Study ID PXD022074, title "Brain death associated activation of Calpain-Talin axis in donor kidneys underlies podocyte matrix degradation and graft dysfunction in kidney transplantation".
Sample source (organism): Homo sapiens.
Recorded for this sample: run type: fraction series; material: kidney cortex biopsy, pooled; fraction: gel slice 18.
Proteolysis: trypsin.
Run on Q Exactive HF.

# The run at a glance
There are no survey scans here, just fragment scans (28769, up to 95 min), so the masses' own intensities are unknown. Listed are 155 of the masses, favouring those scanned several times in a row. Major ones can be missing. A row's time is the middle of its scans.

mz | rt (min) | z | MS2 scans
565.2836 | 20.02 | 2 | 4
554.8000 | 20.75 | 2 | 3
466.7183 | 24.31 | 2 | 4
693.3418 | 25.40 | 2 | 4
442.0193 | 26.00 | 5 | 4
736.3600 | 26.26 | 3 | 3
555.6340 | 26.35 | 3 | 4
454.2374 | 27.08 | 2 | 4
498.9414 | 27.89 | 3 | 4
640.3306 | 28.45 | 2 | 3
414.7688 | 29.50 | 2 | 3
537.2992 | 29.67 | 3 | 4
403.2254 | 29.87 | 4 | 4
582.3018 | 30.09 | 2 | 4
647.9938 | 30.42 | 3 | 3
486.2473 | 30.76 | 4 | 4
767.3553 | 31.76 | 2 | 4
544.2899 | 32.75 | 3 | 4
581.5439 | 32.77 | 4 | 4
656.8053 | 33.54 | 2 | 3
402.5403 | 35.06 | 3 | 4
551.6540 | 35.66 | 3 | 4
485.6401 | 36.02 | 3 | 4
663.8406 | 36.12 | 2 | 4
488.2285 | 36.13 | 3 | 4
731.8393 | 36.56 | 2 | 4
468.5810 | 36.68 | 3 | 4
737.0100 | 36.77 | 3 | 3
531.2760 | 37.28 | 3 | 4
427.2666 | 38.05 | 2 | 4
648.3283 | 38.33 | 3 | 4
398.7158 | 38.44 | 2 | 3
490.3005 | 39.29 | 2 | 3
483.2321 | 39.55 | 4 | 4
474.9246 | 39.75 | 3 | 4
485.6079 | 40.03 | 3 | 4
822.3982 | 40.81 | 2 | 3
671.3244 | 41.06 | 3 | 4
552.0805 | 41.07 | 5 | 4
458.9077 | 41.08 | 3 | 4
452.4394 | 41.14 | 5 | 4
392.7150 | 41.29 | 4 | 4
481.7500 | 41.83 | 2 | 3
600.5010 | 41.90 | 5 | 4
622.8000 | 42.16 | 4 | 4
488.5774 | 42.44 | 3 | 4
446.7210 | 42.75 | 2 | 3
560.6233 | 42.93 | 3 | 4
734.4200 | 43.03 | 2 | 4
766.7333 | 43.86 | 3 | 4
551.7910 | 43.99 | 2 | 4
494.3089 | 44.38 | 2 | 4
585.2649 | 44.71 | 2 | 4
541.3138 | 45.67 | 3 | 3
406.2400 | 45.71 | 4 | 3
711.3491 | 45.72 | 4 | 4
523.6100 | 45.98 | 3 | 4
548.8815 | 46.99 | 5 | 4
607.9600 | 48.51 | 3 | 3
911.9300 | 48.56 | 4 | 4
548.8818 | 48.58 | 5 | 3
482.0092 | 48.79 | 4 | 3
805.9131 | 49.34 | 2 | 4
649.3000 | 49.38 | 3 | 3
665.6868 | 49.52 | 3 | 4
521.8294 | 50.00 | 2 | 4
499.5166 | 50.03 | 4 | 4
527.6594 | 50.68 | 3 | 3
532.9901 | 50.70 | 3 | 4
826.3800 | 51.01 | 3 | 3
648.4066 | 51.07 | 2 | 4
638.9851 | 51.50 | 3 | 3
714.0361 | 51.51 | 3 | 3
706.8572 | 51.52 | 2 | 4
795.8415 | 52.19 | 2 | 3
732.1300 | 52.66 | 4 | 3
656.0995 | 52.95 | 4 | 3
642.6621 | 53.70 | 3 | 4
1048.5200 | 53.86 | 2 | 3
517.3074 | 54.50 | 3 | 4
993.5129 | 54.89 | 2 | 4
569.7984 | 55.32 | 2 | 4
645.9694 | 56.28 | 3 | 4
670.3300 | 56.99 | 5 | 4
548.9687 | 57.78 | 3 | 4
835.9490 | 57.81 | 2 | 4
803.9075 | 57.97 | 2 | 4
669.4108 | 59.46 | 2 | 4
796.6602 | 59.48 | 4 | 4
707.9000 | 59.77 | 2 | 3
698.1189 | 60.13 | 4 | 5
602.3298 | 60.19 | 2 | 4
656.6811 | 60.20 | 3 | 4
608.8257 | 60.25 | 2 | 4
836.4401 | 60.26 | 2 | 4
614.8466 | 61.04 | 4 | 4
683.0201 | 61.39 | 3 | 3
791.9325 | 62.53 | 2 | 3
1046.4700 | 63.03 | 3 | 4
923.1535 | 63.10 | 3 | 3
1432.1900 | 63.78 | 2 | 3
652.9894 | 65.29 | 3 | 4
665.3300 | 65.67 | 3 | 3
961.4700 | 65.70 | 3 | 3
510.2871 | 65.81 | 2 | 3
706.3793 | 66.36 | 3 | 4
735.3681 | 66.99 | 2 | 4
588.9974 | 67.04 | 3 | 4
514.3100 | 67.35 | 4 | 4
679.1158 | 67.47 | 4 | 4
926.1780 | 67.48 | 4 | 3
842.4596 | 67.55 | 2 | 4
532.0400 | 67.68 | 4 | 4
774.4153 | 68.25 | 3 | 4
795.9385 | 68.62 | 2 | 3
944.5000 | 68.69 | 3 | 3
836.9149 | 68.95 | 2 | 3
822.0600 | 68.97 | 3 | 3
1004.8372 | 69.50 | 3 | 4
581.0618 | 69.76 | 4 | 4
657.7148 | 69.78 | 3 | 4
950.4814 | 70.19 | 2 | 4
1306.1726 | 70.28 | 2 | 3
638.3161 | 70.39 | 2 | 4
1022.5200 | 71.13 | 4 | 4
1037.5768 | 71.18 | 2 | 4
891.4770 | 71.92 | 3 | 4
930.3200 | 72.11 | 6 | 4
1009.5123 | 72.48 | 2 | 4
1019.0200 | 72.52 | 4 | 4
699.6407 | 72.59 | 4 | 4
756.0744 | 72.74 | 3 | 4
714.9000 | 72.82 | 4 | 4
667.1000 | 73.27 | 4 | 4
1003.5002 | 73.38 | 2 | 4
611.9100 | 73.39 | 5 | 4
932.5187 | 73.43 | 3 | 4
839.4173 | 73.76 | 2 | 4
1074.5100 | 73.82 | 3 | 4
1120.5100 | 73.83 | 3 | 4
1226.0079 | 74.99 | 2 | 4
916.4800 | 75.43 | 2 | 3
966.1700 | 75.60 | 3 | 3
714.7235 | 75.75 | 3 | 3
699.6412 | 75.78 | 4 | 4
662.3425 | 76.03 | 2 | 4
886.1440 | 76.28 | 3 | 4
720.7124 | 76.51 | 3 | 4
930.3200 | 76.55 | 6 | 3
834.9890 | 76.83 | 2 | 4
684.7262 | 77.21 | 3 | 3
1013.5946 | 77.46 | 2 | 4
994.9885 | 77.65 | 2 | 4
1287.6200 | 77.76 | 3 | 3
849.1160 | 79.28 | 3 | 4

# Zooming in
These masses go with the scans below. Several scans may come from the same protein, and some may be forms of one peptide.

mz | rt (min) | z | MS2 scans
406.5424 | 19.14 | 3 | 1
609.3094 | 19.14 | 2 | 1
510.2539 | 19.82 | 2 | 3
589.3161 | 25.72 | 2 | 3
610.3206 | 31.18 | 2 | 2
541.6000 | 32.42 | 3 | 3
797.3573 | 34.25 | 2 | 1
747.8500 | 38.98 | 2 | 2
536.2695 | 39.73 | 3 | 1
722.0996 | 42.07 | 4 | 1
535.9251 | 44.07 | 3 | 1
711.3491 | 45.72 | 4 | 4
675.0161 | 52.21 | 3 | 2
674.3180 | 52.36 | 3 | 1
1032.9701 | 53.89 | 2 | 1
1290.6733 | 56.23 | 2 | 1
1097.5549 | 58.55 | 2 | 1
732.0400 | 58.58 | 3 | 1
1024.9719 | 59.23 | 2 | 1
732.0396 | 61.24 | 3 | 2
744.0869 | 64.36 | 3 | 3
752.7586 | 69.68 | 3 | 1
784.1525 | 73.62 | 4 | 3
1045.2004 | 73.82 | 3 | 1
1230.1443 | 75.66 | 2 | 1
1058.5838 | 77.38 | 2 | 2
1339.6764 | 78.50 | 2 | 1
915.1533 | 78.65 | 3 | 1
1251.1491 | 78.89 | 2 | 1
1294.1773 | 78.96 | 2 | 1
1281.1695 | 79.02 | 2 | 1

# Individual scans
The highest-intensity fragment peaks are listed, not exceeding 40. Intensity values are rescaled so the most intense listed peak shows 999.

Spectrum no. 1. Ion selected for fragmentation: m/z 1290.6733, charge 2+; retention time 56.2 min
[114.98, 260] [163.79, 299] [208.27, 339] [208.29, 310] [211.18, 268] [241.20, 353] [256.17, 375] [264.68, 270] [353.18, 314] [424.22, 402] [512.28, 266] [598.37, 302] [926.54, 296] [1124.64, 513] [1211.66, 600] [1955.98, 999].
Annotation:
256.17 → b3
424.22 → internal PTPQ
512.28 → b6
926.54 → y9
1124.64 → y11
1211.66 → y12
1955.98 → y19
Candidate: ALAAQGLPVSC(cam)TAESPTPQALATGIR, tentative
From: Uroporphyrinogen-III synthase (Mgu, P10746), if the peptide is right

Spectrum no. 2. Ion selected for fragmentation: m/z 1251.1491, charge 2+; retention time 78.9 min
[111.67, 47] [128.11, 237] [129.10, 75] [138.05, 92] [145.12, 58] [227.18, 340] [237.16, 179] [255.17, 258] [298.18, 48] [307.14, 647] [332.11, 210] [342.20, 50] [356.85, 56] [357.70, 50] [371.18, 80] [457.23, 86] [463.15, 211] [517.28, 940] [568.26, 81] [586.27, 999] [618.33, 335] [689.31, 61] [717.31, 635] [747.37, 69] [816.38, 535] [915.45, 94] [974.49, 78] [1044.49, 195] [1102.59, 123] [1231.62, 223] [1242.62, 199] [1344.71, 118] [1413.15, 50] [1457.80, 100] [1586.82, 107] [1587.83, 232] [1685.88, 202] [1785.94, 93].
Annotation:
128.11 → a1
129.10 → y1-H2O
227.18 → a2
237.16 → b2-H2O
255.17 → b2
307.14 → y2
332.11 → internal SDE
342.20 → b3
457.23 → b4
463.15 → internal SDEM
517.28 → y4
568.26 → b5-H2O
586.27 → b5
618.33 → y5
689.31 → a6
717.31 → b6
747.37 → y6
816.38 → b7
915.45 → b8
974.49 → y8
1044.49 → b9
1102.59 → y9
1231.62 → y10
1242.62 → p-NH3²⁺
1344.71 → y11
1457.80 → y12
1586.82 → y13
Candidate: (ac)-LVSDEMVVELIEKNLETPLC(cam)K, good
From: Adenylate kinase 2, mitochondrial (AK2, P54819)

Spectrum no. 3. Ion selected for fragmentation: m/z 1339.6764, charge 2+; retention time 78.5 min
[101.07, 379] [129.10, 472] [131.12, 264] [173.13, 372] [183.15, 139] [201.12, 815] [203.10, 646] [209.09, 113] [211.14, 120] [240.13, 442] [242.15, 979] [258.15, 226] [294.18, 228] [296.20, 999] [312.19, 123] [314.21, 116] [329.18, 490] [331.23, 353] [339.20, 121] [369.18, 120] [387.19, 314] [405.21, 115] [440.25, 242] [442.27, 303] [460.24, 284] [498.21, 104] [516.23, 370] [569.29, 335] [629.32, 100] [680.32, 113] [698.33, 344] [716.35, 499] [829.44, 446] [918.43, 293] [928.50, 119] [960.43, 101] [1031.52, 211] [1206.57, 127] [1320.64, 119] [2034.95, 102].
Annotation:
101.07 → immonium Q
173.13 → a2
201.12 → b2
203.10 → y2
294.18 → internal PLT-H2O
296.20 → b3-H2O
312.19 → internal PLT
314.21 → b3
329.18 → internal SIQ
339.20 → internal IQP
369.18 → internal EEK-H2O
387.19 → internal EEK
440.25 → internal QPLT
442.27 → b4
460.24 → y4
516.23 → internal EEKE
569.29 → internal PLTQE
698.33 → internal PLTQEE
918.43 → y8
1031.52 → y9
Candidate: LSIQPLTQEEFDFVLSLEEKEPS, good
From: Thymocyte nuclear protein 1 (THYN1, Q9P016)

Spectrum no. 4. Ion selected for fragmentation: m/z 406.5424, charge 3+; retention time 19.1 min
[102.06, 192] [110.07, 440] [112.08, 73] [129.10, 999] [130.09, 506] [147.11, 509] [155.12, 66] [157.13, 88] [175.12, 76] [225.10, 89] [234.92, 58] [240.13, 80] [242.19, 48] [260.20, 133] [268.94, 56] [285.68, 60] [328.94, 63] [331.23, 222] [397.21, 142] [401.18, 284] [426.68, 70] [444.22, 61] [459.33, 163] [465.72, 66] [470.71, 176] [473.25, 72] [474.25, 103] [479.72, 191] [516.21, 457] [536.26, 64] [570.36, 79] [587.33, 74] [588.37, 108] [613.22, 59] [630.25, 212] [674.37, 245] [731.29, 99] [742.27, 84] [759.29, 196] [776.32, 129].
Annotation:
102.06 → immonium E
129.10 → y1-H2O
130.09 → y1-NH3
147.11 → y1
242.19 → y2-H2O
260.20 → y2
285.68 → y5-H2O²⁺
331.23 → y3
401.18 → b3
459.33 → y4
470.71 → b8-H2O²⁺
479.72 → b8²⁺
516.21 → b4
536.26 → b9²⁺
570.36 → y5-H2O
588.37 → y5
613.22 → b5-NH3
630.25 → b5
731.29 → a6
742.27 → b6-NH3
759.29 → b6
Candidate: (ac)-RSDDNEKALK, good
From: Adenylate kinase 2, mitochondrial (AK2, P54819)

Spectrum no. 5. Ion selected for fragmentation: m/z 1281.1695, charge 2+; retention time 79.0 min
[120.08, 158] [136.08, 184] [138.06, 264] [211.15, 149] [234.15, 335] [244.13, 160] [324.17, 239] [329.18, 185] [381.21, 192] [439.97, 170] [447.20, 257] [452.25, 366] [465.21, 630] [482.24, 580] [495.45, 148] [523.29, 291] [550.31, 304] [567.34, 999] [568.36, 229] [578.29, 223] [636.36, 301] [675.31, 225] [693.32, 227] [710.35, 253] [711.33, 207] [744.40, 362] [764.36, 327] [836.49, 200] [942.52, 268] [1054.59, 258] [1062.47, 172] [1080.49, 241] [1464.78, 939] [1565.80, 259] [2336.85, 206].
Annotation:
120.08 → immonium F
234.15 → y2
324.17 → b3
381.21 → y3
452.25 → y4
482.24 → b5
523.29 → y5
636.36 → y6
710.35 → b7
836.49 → y8
1054.59 → y10
1080.49 → b11-NH3
1464.78 → y14
Candidate: GIH(ox)SAIDASQTPDVVFASILAAFSK, tentative
From: Adenylate kinase 2, mitochondrial (AK2, P54819), if the peptide is right

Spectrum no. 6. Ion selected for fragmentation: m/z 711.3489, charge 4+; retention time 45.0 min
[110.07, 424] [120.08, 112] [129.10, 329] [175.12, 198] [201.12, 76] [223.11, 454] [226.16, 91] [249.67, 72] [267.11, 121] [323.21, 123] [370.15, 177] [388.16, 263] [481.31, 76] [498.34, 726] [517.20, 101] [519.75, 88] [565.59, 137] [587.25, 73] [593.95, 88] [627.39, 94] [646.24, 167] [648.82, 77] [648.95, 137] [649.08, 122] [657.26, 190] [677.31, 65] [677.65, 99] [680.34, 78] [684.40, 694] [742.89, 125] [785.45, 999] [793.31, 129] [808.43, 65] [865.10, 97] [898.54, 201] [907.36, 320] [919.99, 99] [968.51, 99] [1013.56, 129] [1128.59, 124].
Annotation:
110.07 → immonium H
120.08 → immonium F
175.12 → y1
223.11 → a2
226.16 → internal PK
249.67 → y4²⁺
267.11 → internal HE
323.21 → internal PPK
370.15 → b3-H2O
388.16 → b3
481.31 → y4-NH3
498.34 → y4
517.20 → b4
627.39 → y5
646.24 → b5
648.82 → y22⁴⁺
648.95 → b16³⁺
649.08 → y22⁴⁺ M+1
680.34 → internal PPKEPM
684.40 → y6
742.89 → y13²⁺
785.45 → y7
793.31 → b6
898.54 → y8
907.36 → b7
919.99 → y16²⁺
968.51 → y17²⁺
1013.56 → y9
1128.59 → y10
Candidate: SYHEEFNPPKEPMKDDITGEPLIR, firm
From: Adenylate kinase 2, mitochondrial (AK2, P54819)

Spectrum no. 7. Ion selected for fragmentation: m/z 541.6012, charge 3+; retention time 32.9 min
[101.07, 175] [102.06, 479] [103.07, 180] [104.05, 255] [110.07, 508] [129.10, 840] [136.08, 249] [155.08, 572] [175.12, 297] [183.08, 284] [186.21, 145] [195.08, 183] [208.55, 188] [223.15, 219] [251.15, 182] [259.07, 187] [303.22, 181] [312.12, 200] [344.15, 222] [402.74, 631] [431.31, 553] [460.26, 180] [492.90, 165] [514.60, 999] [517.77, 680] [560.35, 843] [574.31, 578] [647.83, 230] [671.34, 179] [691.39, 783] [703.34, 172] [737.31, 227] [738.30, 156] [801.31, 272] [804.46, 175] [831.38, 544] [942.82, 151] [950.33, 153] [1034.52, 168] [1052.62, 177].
Annotation:
101.07 → a1
102.06 → immonium E
104.05 → immonium M
129.10 → y1-H2O
183.08 → b2-NH3
303.22 → y2
312.12 → b3-NH3
344.15 → internal LDD
402.74 → y6²⁺
431.31 → y3
460.26 → y7²⁺
517.77 → y8²⁺
560.35 → y4
574.31 → y9²⁺
647.83 → y10²⁺
691.39 → y5
703.34 → y11-H2O²⁺
801.31 → b7-H2O
804.46 → y6
1034.52 → y8
Candidate: QAEM(ox)LDDLMEKRK, firm
From: Adenylate kinase 2, mitochondrial (AK2, P54819)

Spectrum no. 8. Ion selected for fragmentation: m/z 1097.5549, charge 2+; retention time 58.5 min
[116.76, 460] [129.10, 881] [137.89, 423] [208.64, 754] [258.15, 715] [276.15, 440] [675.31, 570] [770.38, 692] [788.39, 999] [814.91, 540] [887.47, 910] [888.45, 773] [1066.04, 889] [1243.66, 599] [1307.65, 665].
Annotation:
129.10 → y1-H2O
258.15 → y2-H2O
276.15 → y2
675.31 → b7
770.38 → b8-H2O
788.39 → b8
887.47 → b9
888.45 → y16²⁺
1307.65 → y11
Candidate: ATMDAGKLVSDEM(ox)VVELIEK, tentative
From: Adenylate kinase 2, mitochondrial (AK2, P54819), if the peptide is right

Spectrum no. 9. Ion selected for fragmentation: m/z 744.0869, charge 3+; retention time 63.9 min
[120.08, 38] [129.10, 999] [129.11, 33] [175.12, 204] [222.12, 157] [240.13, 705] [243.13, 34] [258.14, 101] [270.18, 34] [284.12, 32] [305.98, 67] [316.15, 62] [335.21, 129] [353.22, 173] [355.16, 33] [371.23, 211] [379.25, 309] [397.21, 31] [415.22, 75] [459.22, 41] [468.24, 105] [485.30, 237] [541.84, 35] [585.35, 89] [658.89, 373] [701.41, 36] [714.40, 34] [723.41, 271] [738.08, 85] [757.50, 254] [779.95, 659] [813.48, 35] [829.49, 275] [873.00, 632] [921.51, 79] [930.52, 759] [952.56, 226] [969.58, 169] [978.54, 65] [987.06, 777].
Annotation:
120.08 → immonium F
129.11 → immonium R
175.12 → y1
240.13 → b2-H2O
243.13 → internal IE
258.14 → b2
316.15 → internal LDS
353.22 → b3-H2O
371.23 → b3
379.25 → y6²⁺
415.22 → internal LDSV
468.24 → b4-H2O
485.30 → y8²⁺
541.84 → y9²⁺
585.35 → y10²⁺
658.89 → y11²⁺
714.40 → y12-H2O²⁺
723.41 → y12²⁺
738.08 → p-H2O³⁺
757.50 → y6
779.95 → y13²⁺
829.49 → y14²⁺
873.00 → y15²⁺
921.51 → y16-H2O²⁺
930.52 → y16²⁺
952.56 → y8-NH3
969.58 → y8
978.54 → y17-NH3²⁺
987.06 → y17²⁺
Candidate: EKLDSVIEFSIPDSLLIRR, firm
From: Adenylate kinase 2, mitochondrial (AK2, P54819)

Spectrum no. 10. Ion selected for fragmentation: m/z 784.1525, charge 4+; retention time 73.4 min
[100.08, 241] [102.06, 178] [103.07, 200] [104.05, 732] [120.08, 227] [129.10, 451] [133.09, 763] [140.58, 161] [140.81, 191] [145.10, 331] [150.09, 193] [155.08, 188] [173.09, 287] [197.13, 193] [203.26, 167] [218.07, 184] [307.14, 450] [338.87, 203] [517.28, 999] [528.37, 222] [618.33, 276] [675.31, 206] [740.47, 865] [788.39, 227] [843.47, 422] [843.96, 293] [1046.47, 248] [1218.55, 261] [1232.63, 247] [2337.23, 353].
Relative to scan 2, the neutral mass is about 632.30 Da heavier. The peaks in common include scan 2's y2, y4 and y5. Moved by the same mass: scan 2's b5 to 1218.55 (b12 here).
Annotation:
102.06 → immonium E
104.05 → immonium M
129.10 → y1-H2O
145.10 → a2
155.08 → b2-H2O
173.09 → b2
307.14 → y2
517.28 → y4
618.33 → y5
675.31 → b7
788.39 → b8
843.47 → y14²⁺
1218.55 → b12
Candidate: ATMDAGKLVSDEMVVELIEKNLETPLC(cam)K, good
From: Adenylate kinase 2, mitochondrial (AK2, P54819)

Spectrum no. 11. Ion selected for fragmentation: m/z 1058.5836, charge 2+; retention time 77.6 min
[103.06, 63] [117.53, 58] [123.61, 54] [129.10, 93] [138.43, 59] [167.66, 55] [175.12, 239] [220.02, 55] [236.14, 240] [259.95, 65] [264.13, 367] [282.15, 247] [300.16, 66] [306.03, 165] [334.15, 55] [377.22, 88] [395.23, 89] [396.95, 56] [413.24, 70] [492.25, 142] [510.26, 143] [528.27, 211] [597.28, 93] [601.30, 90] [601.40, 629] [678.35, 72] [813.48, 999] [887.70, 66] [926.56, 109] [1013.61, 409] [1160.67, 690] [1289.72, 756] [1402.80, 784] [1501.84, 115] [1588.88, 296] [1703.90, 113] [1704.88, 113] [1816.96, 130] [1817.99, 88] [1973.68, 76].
Annotation:
175.12 → y1
282.15 → b2-H2O
300.16 → b2
395.23 → b3-H2O
413.24 → b3
510.26 → b4-H2O
528.27 → b4
597.28 → b5-H2O
601.40 → y5
813.48 → y7
926.56 → y8
1013.61 → y9
1160.67 → y10
1289.72 → y11
1402.80 → y12
1501.84 → y13
1588.88 → y14
1703.90 → y15
Candidate: (ac)-EKLDSVIEFSIPDSLLIR, fair / EK(ac)LDSVIEFSIPDSLLIR, speculative
These differ only in where the modification sits.
From: Adenylate kinase 2, mitochondrial (AK2, P54819)

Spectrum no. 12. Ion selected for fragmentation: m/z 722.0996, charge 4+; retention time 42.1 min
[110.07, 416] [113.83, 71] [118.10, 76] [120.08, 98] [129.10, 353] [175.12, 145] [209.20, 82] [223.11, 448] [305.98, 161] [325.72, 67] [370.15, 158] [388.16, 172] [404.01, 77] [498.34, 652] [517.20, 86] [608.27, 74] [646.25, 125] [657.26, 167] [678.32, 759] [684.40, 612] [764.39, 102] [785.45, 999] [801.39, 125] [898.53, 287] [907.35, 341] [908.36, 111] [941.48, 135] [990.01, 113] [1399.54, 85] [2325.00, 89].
Annotation:
110.07 → immonium H
120.08 → immonium F
175.12 → y1
223.11 → a2
370.15 → b3-H2O
388.16 → b3
498.34 → y4
517.20 → b4
646.25 → b5
684.40 → y6
764.39 → y13²⁺
785.45 → y7
898.53 → y8
907.35 → b7
941.48 → y16²⁺
990.01 → y17²⁺
Candidate: SYHEEFNPPKEPMK(carb)DDITGEPLIR, speculative / SYHEEFNPPK(carb)EPMKDDITGEPLIR, speculative
These differ only in where the modification sits.
From: Adenylate kinase 2, mitochondrial (AK2, P54819), if the peptide is right

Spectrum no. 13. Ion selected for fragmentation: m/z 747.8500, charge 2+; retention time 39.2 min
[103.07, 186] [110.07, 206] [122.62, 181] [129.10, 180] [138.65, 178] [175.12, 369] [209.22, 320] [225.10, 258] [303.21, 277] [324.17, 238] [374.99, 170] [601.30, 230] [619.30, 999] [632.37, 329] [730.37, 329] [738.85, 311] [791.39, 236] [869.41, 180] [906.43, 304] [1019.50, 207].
Relative to scan 7, the neutral mass is about 128.10 Da lighter. Moved by the same mass: scan 7's y2 to 175.12 (y1 here), y3 to 303.21 (y2 here), y8 to 906.43 (y7 here).
Annotation:
175.12 → y1
303.21 → y2
738.85 → p-H2O²⁺
791.39 → y6
906.43 → y7
1019.50 → y8
Candidate: QAEM(ox)LDDLMEKR, good
From: Adenylate kinase 2, mitochondrial (AK2, P54819)

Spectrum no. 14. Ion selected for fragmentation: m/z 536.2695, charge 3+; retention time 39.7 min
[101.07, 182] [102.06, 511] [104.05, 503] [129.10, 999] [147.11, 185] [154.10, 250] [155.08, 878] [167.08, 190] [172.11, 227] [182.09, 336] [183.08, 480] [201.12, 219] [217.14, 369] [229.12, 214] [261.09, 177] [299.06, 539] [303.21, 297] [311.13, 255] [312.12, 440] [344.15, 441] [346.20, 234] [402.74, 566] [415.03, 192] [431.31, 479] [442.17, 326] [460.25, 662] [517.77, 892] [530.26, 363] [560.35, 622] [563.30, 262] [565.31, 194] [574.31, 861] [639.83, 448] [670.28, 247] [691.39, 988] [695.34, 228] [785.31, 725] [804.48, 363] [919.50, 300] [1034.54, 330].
Compared with scan 7, this peptide measures about 16.00 Da lighter. Recurring here: that scan's y4, y5, y6, y6²⁺, y7²⁺, y8, y8²⁺ and y9²⁺. Moved by the same mass, divided by the ion's charge: that scan's y10²⁺ to 639.83.
Annotation:
101.07 → a1
102.06 → immonium E
104.05 → immonium M
129.10 → y1-H2O
147.11 → y1
172.11 → a2
182.09 → b2-H2O
183.08 → b2-NH3
201.12 → internal LD-CO
229.12 → internal LD
261.09 → internal EM
303.21 → y2
311.13 → b3-H2O
312.12 → b3-NH3
344.15 → internal LDD
346.20 → y5²⁺
402.74 → y6²⁺
431.31 → y3
442.17 → b4-H2O
460.25 → y7²⁺
517.77 → y8²⁺
530.26 → p-H2O³⁺
560.35 → y4
565.31 → y9-H2O²⁺
574.31 → y9²⁺
639.83 → y10²⁺
670.28 → b6-H2O
691.39 → y5
695.34 → y11-H2O²⁺
785.31 → b7-H2O
804.48 → y6
919.50 → y7
1034.54 → y8
Candidate: QAEMLDDLMEKRK, firm
From: Adenylate kinase 2, mitochondrial (AK2, P54819)

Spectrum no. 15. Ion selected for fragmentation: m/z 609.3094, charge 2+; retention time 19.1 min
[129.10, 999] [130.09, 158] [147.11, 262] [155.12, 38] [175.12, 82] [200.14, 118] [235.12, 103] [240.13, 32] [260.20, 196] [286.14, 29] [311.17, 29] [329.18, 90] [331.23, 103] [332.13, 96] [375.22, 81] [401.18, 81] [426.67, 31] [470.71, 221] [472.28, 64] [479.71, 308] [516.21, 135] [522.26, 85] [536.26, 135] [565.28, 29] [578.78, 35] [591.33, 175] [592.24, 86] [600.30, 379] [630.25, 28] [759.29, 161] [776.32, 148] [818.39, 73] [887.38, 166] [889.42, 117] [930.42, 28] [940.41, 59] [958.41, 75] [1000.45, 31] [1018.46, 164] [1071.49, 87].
Same neutral mass as scan 4, in a different charge state and at about the same time. The peaks in common include scan 4's b4, b5, b6, b8²⁺, b9²⁺, y1, y2 and y3.
Annotation:
129.10 → y1-H2O
130.09 → y1-NH3
147.11 → y1
200.14 → internal KA
260.20 → y2
311.17 → internal EKA-H2O
329.18 → internal EKA
331.23 → y3
401.18 → b3
470.71 → b8-H2O²⁺
479.71 → b8²⁺
516.21 → b4
536.26 → b9²⁺
600.30 → p-H2O²⁺
630.25 → b5
759.29 → b6
887.38 → b7
940.41 → b8-H2O
958.41 → b8
Candidate: (ac)-RSDDNEKALK, fair
From: Adenylate kinase 2, mitochondrial (AK2, P54819), if the peptide is right

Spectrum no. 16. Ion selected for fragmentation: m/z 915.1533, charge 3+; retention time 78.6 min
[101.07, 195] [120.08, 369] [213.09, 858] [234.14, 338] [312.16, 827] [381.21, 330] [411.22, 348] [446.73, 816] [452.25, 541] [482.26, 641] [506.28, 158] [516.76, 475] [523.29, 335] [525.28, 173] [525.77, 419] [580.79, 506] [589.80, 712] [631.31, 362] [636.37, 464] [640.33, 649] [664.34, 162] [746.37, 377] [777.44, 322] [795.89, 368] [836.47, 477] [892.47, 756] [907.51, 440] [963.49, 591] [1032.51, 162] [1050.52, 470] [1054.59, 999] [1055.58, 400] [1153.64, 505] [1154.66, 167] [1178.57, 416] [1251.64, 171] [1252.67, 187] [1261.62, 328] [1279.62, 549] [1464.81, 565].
Annotation:
101.07 → immonium Q
120.08 → immonium F
213.09 → internal PD
234.14 → y2
312.16 → internal PDV
381.21 → y3
411.22 → internal PDVV
446.73 → b8²⁺
452.25 → y4
482.26 → b9²⁺
506.28 → b4
516.76 → b10-H2O²⁺
523.29 → y5
525.77 → b10²⁺
580.79 → b11-H2O²⁺
589.80 → b11²⁺
631.31 → b12-H2O²⁺
636.37 → y6
640.33 → b12²⁺
664.34 → b6
746.37 → b14²⁺
777.44 → b7
795.89 → b15²⁺
836.47 → y8
892.47 → b8
907.51 → y9
963.49 → b9
1032.51 → b10-H2O
1050.52 → b10
1054.59 → y10
1153.64 → y11
1178.57 → b11
1251.64 → a12
1261.62 → b12-H2O
1279.62 → b12
1464.81 → y14
Candidate: (ac)-RGIHSAIDASQTPDVVFASILAAFSK, good
From: Adenylate kinase 2, mitochondrial (AK2, P54819)

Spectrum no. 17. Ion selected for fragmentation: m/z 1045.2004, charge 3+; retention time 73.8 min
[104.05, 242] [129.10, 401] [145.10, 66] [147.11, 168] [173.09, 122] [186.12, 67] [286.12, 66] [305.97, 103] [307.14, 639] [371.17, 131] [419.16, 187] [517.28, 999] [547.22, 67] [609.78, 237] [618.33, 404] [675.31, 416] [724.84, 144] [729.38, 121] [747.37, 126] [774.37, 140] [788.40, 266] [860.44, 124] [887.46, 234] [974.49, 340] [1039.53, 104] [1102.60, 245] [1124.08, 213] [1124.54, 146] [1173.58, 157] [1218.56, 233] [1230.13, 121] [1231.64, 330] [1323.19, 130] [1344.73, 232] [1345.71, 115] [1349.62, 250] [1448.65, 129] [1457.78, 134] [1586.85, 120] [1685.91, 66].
Same neutral mass as scan 10, at another charge and at about the same time. The peaks in common include that scan's b2, b7, b8, b12, y2, y4 and y5.
Annotation:
104.05 → immonium M
129.10 → y1-H2O
145.10 → a2
147.11 → y1
173.09 → b2
186.12 → internal GK
286.12 → b3-H2O
307.14 → y2
371.17 → internal PLC(cam)
419.16 → b4
517.28 → y4
547.22 → b6
609.78 → b12²⁺
618.33 → y5
675.31 → b7
724.84 → b14²⁺
747.37 → y6
774.37 → b15²⁺
788.40 → b8
860.44 → y7
887.46 → b9
974.49 → b10
1039.53 → p-NH3³⁺
1102.60 → y9
1124.08 → y19²⁺
1173.58 → y20²⁺
1218.56 → b12
1230.13 → y21²⁺
1231.64 → y10
1344.73 → y11
1349.62 → b13
1448.65 → b14
1457.78 → y12
1586.85 → y13
1685.91 → y14
Candidate: ATMDAGKLVSDEMVVELIEKNLETPLC(cam)K, firm
From: Adenylate kinase 2, mitochondrial (AK2, P54819)

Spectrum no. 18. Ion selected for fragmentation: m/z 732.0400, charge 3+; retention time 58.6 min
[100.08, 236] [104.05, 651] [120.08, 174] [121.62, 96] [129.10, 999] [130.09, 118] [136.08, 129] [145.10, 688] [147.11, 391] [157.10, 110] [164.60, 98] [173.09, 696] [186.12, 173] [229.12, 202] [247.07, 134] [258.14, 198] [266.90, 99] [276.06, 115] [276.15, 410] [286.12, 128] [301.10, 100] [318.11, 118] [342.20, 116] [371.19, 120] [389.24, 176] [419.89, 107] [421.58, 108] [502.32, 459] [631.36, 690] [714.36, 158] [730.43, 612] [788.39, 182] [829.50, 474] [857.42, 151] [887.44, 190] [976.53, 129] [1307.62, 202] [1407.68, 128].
Compared with scan 17, the neutral mass is about 939.48 Da lighter. The peaks in common include that scan's b2, b8 and y1.
Annotation:
104.05 → immonium M
129.10 → y1-H2O
130.09 → y1-NH3
145.10 → a2
147.11 → y1
173.09 → b2
186.12 → internal GK
247.07 → internal MD
258.14 → y2-H2O
276.15 → y2
286.12 → b3-H2O
342.20 → internal VEL
389.24 → y3
502.32 → y4
631.36 → y5
730.43 → y6
788.39 → b8
829.50 → y7
976.53 → y8
1307.62 → y11
Candidate: ATMDAGKLVSDEM(ox)VVELIEK, firm
From: Adenylate kinase 2, mitochondrial (AK2, P54819)

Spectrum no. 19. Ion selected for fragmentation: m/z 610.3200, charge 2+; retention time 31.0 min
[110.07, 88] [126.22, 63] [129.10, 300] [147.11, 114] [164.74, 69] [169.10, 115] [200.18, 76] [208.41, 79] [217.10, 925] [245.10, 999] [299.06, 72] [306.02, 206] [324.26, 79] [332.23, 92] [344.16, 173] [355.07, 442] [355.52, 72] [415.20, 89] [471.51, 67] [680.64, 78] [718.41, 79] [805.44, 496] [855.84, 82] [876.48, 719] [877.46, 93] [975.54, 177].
Annotation:
129.10 → y1-H2O
147.11 → y1
217.10 → a2
245.10 → b2
332.23 → y3
344.16 → b3
415.20 → b4
718.41 → y7
805.44 → y8
876.48 → y9
975.54 → y10
Candidate: (ac)-AMVASGSELGKK, fair
From: Adenylate kinase 2, mitochondrial (AK2, P54819), if the peptide is right

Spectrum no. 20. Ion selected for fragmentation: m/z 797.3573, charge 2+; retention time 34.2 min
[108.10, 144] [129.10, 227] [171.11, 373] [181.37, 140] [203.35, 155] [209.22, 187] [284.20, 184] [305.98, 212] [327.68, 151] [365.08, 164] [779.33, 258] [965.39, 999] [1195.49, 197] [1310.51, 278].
Annotation:
129.10 → y1-H2O
171.11 → b2
284.20 → b3
779.33 → y7
965.39 → y9
1195.49 → y11
1310.51 → y12
Candidate: IGLDTEGETC(cam)GNAEK, good
From: Uroporphyrinogen-III synthase (Mgu, P10746)

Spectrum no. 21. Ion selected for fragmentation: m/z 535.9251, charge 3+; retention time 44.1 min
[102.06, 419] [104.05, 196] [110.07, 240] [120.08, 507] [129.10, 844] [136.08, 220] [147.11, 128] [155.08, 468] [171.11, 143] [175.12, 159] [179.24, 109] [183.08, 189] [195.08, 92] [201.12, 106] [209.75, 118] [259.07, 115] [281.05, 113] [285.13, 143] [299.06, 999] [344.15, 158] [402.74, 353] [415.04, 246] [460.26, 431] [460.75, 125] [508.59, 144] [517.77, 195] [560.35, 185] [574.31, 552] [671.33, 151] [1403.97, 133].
Relative to scan 7, the neutral mass is about 17.03 Da lighter. Shared peaks include scan 7's y4, y6²⁺, y7²⁺, y8²⁺ and y9²⁺.
Annotation:
102.06 → immonium E
104.05 → immonium M
129.10 → y1-H2O
147.11 → y1
155.08 → a2
183.08 → b2
344.15 → internal LDD
402.74 → y6²⁺
460.26 → y7²⁺
517.77 → y8²⁺
560.35 → y4
574.31 → y9²⁺
Candidate: (pyro)-QAEM(ox)LDDLMEKRK, firm
From: Adenylate kinase 2, mitochondrial (AK2, P54819)

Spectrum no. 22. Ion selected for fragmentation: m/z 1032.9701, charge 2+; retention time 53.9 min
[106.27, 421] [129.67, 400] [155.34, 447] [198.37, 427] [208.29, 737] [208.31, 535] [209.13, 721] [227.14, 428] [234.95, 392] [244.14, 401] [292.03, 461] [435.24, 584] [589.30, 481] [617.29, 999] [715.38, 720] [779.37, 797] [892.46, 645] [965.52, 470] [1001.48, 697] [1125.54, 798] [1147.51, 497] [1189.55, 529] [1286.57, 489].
Annotation:
209.13 → b2-H2O
227.14 → b2
435.24 → y3
589.30 → a5
617.29 → b5
715.38 → y7-CH4SO
779.37 → y7
892.46 → y8
965.52 → y9-CH4SO
1189.55 → y10
1286.57 → b10
Candidate: (ac)-LAENFC(cam)VC(cam)HLATGDM(ox)LR, speculative
From: Adenylate kinase 2, mitochondrial (AK2, P54819), if the peptide is right

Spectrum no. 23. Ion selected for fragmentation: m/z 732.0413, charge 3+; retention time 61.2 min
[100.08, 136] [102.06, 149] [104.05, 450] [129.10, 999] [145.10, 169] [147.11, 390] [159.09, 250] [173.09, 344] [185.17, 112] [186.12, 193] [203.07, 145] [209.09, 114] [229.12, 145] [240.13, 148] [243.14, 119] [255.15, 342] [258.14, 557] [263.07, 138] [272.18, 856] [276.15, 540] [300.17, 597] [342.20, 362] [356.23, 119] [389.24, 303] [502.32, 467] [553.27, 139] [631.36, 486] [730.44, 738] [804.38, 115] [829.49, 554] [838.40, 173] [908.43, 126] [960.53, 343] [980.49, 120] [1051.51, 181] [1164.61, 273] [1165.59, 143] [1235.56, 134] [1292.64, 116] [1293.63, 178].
The same precursor as scan 18, but 3 min later. A modification may sit on another residue here, which would move the fragments between the two sites. Shared peaks include scan 18's b2, y1, y2, y3, y4, y5, y6 and y7.
Annotation:
102.06 → immonium E
104.05 → immonium M
129.10 → y1-H2O
145.10 → a2
147.11 → y1
173.09 → b2
186.12 → internal GK
203.07 → internal SD
229.12 → internal VE
243.14 → internal EL
258.14 → y2-H2O
263.07 → internal M(ox)D
276.15 → y2
342.20 → internal VEL
389.24 → y3
502.32 → y4
553.27 → b11²⁺
631.36 → y5
730.44 → y6
804.38 → b8
829.49 → y7
960.53 → y8
Candidate: ATM(ox)DAGKLVSDEMVVELIEK, firm
From: Adenylate kinase 2, mitochondrial (AK2, P54819)

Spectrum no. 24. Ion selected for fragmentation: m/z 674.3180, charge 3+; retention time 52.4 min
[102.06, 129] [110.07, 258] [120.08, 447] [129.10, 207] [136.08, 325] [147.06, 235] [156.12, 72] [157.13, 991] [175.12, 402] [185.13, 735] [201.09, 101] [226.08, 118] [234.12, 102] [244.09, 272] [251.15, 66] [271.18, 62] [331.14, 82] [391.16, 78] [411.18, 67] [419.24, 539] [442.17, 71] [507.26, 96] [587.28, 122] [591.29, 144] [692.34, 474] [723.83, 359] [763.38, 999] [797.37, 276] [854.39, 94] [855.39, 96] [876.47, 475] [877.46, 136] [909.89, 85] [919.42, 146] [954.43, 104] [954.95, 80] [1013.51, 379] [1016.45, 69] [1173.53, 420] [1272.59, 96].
Annotation:
102.06 → immonium E
110.07 → immonium H
120.08 → immonium F
157.13 → a2
175.12 → y1
185.13 → b2
201.09 → internal AE
226.08 → internal EN-H2O
244.09 → internal EN
251.15 → internal HL
271.18 → y2-NH3
391.16 → internal ENF
411.18 → internal C(cam)HL
419.24 → y3
507.26 → y9²⁺
587.28 → y10²⁺
591.29 → y5
692.34 → y6
723.83 → y12²⁺
763.38 → y7
797.37 → y13²⁺
854.39 → y14²⁺
876.47 → y8
954.43 → y16²⁺
1013.51 → y9
Candidate: LAENFC(pam)VC(cam)HLATGDMLR, fair
From: Adenylate kinase 2, mitochondrial (AK2, P54819), if the peptide is right

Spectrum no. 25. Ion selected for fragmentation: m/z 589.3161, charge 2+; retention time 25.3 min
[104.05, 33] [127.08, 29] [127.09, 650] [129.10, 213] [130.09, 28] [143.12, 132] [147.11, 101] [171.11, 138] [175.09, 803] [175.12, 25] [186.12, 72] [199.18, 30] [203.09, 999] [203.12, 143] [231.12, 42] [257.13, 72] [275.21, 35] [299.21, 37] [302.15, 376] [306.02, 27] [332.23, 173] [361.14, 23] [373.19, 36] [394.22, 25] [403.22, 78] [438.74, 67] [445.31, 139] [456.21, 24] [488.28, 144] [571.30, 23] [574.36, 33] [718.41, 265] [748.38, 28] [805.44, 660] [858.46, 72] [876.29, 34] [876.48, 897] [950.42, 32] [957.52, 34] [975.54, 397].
Annotation:
104.05 → immonium M
129.10 → y1-H2O
130.09 → y1-NH3
143.12 → internal VA-CO
147.11 → y1
171.11 → internal VA
175.09 → a2
186.12 → internal GK
203.09 → b2
231.12 → internal MV
275.21 → y2
299.21 → internal LGK
302.15 → b3
332.23 → y3
361.14 → internal SGSE
373.19 → b4
394.22 → y8-H2O²⁺
403.22 → y8²⁺
438.74 → y9²⁺
445.31 → y4
488.28 → y10²⁺
574.36 → y5
718.41 → y7
805.44 → y8
858.46 → y9-H2O
876.48 → y9
975.54 → y10
Candidate: AMVASGSELGKK, firm
From: Adenylate kinase 2, mitochondrial (AK2, P54819)

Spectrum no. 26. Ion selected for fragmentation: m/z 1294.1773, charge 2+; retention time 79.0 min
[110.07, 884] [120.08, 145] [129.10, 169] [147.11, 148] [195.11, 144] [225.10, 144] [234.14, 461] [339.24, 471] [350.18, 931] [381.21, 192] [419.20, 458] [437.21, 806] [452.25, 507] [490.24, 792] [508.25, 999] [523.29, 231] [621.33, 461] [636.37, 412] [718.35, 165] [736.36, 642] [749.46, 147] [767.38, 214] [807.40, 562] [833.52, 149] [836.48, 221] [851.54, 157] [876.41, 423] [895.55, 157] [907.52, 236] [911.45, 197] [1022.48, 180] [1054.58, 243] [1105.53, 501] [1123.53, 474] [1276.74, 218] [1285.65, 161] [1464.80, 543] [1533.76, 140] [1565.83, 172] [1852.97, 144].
Against scan 16, the neutral mass is about 156.10 Da lighter. Shared peaks include that scan's y3, y4, y5, y6, y8, y9, y10 and y14. Shifted by that mass: that scan's b4 to 350.18 (b3 here), b6 to 508.25 (b5 here), b7 to 621.33 (b6 here), b8 to 736.36 (b7 here), b9 to 807.40 (b8 here).
Annotation:
110.07 → immonium H
120.08 → immonium F
129.10 → y1-H2O
147.11 → y1
195.11 → b2-H2O
225.10 → internal HS
234.14 → y2
350.18 → b3
381.21 → y3
419.20 → b4-H2O
437.21 → b4
452.25 → y4
490.24 → b5-H2O
508.25 → b5
523.29 → y5
621.33 → b6
636.37 → y6
718.35 → b7-H2O
736.36 → b7
749.46 → y7
767.38 → b15²⁺
807.40 → b8
836.48 → y8
876.41 → b9-H2O
907.52 → y9
911.45 → b18-NH3²⁺
1022.48 → b10
1054.58 → y10
1105.53 → b11-H2O
1123.53 → b11
1285.65 → p-NH3²⁺
1464.80 → y14
1533.76 → b15
1565.83 → y15
Candidate: (ac)-GIHSAIDASQTPDVVFASILAAFSK, good
From: Adenylate kinase 2, mitochondrial (AK2, P54819)

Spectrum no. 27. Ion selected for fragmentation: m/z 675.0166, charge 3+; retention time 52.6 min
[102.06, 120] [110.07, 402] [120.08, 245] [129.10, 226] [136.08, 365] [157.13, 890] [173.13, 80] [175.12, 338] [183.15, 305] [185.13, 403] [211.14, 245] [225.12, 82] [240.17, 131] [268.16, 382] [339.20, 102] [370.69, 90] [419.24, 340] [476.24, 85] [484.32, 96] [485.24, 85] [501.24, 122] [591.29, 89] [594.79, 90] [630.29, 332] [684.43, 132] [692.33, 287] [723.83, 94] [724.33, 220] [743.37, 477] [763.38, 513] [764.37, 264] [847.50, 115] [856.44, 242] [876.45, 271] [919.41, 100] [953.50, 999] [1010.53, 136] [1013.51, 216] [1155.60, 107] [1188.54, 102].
Annotation:
102.06 → immonium E
110.07 → immonium H
136.08 → immonium Y
175.12 → y1
183.15 → internal PL-CO
211.14 → internal PL
240.17 → a2
268.16 → b2
339.20 → b3
370.69 → b6²⁺
476.24 → b8-H2O²⁺
485.24 → b8²⁺
501.24 → y3
630.29 → y4
743.37 → y5
856.44 → y6
953.50 → y7
1155.60 → y9
Candidate: (+26)-LQAYHTQTTPLIEYYR, good
From: Adenylate kinase 2, mitochondrial (AK2, P54819)

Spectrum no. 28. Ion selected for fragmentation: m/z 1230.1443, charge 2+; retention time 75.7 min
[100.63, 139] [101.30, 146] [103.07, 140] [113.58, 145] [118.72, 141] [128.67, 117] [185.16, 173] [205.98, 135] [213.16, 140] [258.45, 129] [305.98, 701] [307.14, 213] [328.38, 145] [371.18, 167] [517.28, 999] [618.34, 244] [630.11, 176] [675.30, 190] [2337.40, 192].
Relative to scan 2, this peptide measures about 42.01 Da lighter. The peaks in common include that scan's y2, y4 and y5. Shifted by that mass: that scan's b2 to 213.16, b6 to 675.30.
Annotation:
185.16 → a2
213.16 → b2
307.14 → y2
371.18 → internal PLC(cam)
517.28 → y4
618.34 → y5
675.30 → b6
Candidate: LVSDEMVVELIEKNLETPLC(cam)K, good
From: Adenylate kinase 2, mitochondrial (AK2, P54819)

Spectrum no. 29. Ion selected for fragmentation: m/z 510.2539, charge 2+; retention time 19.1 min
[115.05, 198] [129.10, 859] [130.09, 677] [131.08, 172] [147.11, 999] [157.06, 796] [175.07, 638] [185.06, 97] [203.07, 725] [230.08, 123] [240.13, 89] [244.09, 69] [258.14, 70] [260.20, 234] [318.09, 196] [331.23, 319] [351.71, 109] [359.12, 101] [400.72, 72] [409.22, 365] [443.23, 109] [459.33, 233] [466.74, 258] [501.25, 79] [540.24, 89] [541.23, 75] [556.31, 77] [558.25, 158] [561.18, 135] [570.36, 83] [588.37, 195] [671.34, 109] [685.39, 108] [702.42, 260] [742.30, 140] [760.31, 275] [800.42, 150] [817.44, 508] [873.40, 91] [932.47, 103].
Relative to scan 4, the neutral mass is about 198.11 Da lighter. The peaks in common include that scan's y1, y2, y3, y4 and y5. Moved by the same mass: that scan's b3 to 203.07 (b2 here), b4 to 318.09 (b3 here), b6 to 561.18 (b5 here).
Annotation:
129.10 → y1-H2O
130.09 → y1-NH3
147.11 → y1
175.07 → a2
185.06 → b2-H2O
203.07 → b2
230.08 → internal DN
240.13 → internal EK-H2O
244.09 → internal NE
258.14 → internal EK
260.20 → y2
318.09 → b3
331.23 → y3
351.71 → y6²⁺
359.12 → internal DNE
400.72 → y7-NH3²⁺
409.22 → y7²⁺
443.23 → internal NEKA
459.33 → y4
466.74 → y8²⁺
501.25 → p-H2O²⁺
561.18 → b5
570.36 → y5-H2O
588.37 → y5
685.39 → y6-NH3
702.42 → y6
742.30 → b7-H2O
760.31 → b7
800.42 → y7-NH3
817.44 → y7
873.40 → b8
932.47 → y8
Candidate: SDDNEKALK, firm
From: Adenylate kinase 2, mitochondrial (AK2, P54819)

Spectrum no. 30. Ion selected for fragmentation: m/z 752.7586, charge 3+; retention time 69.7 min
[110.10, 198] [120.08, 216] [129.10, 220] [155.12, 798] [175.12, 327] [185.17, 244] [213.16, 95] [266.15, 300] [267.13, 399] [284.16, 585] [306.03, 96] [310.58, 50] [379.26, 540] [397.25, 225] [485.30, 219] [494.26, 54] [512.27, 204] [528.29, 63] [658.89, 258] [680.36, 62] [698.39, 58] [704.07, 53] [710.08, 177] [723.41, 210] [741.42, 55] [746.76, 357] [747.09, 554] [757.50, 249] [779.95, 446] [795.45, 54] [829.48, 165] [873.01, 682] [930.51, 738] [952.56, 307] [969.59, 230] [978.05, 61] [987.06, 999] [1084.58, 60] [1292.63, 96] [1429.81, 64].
Compared with scan 9, this peptide measures about 26.02 Da heavier. The peaks in common include scan 9's y8²⁺, y11²⁺, y12²⁺, y13²⁺, y14²⁺, y15²⁺, y16²⁺ and y17²⁺. Moved by the same mass: scan 9's b2 to 284.16, b3 to 397.25.
Annotation:
120.08 → immonium F
175.12 → y1
185.17 → internal VI-CO
213.16 → internal VI
266.15 → b2-H2O
267.13 → b2-NH3
284.16 → b2
379.26 → y6²⁺
397.25 → b3
485.30 → y8²⁺
494.26 → b4-H2O
512.27 → b4
658.89 → y11²⁺
680.36 → b6-H2O
723.41 → y12²⁺
746.76 → p-H2O³⁺
747.09 → p-NH3³⁺
757.50 → y6
779.95 → y13²⁺
829.48 → y14²⁺
873.01 → y15²⁺
930.51 → y16²⁺
952.56 → y8-NH3
969.59 → y8
978.05 → y17-H2O²⁺
987.06 → y17²⁺
Candidate: (+26)-EKLDSVIEFSIPDSLLIRR, good
From: Adenylate kinase 2, mitochondrial (AK2, P54819)

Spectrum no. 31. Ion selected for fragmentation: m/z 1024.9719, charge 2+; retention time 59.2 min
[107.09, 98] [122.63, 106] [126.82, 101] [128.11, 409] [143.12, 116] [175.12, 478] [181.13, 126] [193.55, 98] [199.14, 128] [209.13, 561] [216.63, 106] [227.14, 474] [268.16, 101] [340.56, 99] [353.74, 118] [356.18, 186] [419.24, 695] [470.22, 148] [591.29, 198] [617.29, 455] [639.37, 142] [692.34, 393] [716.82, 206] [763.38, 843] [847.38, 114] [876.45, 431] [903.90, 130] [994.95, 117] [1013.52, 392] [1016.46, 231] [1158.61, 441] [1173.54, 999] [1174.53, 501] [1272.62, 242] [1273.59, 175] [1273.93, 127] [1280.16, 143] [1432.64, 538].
Annotation:
128.11 → a1
175.12 → y1
199.14 → a2
209.13 → b2-H2O
227.14 → b2
356.18 → b3
419.24 → y3
470.22 → b4
591.29 → y5
617.29 → b5
692.34 → y6
716.82 → y12²⁺
763.38 → y7
847.38 → y14²⁺
876.45 → y8
1013.52 → y9
1016.46 → p-NH3²⁺
1173.54 → y10
1272.62 → y11
1432.64 → y12
Candidate: (ac)-LAENFC(cam)VC(cam)HLATGDMLR, good
From: Adenylate kinase 2, mitochondrial (AK2, P54819)

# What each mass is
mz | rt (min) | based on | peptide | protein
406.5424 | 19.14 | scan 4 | (ac)-RSDDNEKALK | AK2
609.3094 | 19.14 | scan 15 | (ac)-RSDDNEKALK (uncertain) | AK2, if the peptide is right
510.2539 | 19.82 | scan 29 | SDDNEKALK | AK2
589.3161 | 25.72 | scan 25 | AMVASGSELGKK | AK2
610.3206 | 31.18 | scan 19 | (ac)-AMVASGSELGKK (uncertain) | AK2, if the peptide is right
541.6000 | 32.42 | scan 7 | QAEM(ox)LDDLMEKRK | AK2
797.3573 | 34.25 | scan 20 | IGLDTEGETC(cam)GNAEK | Mgu
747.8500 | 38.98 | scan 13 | QAEM(ox)LDDLMEKR | AK2
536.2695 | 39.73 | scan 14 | QAEMLDDLMEKRK | AK2
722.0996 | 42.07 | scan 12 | SYHEEFNPPKEPMK(carb)DDITGEPLIR (only a guess) | AK2, if the peptide is right
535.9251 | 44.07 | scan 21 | (pyro)-QAEM(ox)LDDLMEKRK | AK2
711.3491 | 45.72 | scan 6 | SYHEEFNPPKEPMKDDITGEPLIR | AK2
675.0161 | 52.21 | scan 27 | (+26)-LQAYHTQTTPLIEYYR | AK2
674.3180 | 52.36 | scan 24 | LAENFC(pam)VC(cam)HLATGDMLR (uncertain) | AK2, if the peptide is right
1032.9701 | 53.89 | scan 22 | (ac)-LAENFC(cam)VC(cam)HLATGDM(ox)LR (only a guess) | AK2, if the peptide is right
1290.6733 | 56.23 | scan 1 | ALAAQGLPVSC(cam)TAESPTPQALATGIR (uncertain) | Mgu, if the peptide is right
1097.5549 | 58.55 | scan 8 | ATMDAGKLVSDEM(ox)VVELIEK (uncertain) | AK2, if the peptide is right
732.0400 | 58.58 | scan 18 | ATMDAGKLVSDEM(ox)VVELIEK | AK2
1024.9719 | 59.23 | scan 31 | (ac)-LAENFC(cam)VC(cam)HLATGDMLR | AK2
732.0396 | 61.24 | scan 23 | ATM(ox)DAGKLVSDEMVVELIEK | AK2
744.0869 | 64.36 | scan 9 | EKLDSVIEFSIPDSLLIRR | AK2
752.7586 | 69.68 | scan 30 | (+26)-EKLDSVIEFSIPDSLLIRR | AK2
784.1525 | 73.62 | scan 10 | ATMDAGKLVSDEMVVELIEKNLETPLC(cam)K | AK2
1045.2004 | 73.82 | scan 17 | ATMDAGKLVSDEMVVELIEKNLETPLC(cam)K | AK2
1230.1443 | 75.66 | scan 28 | LVSDEMVVELIEKNLETPLC(cam)K | AK2
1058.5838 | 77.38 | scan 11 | (ac)-EKLDSVIEFSIPDSLLIR (site uncertain) | AK2
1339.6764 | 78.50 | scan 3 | LSIQPLTQEEFDFVLSLEEKEPS | THYN1
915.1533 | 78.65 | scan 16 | (ac)-RGIHSAIDASQTPDVVFASILAAFSK | AK2
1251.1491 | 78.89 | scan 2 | (ac)-LVSDEMVVELIEKNLETPLC(cam)K | AK2
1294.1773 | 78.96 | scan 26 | (ac)-GIHSAIDASQTPDVVFASILAAFSK | AK2
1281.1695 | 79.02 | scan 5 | GIH(ox)SAIDASQTPDVVFASILAAFSK (only a guess) | AK2, if the peptide is right

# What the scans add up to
- Scans 2, 4, 6, 7, 9, 10, 11, 13, 14, 16, 17, 18, 21, 23, 25, 26, 27, 28, 29, 30 and 31: 15 peptides of Adenylate kinase 2, mitochondrial (AK2, P54819). These scans cover residues 35-63, 66-93, 107-138, 151-184, 187-202 and 204-229 of its 239 residues. Scans 5, 8, 12, 15, 19, 22 and 24 may belong here too.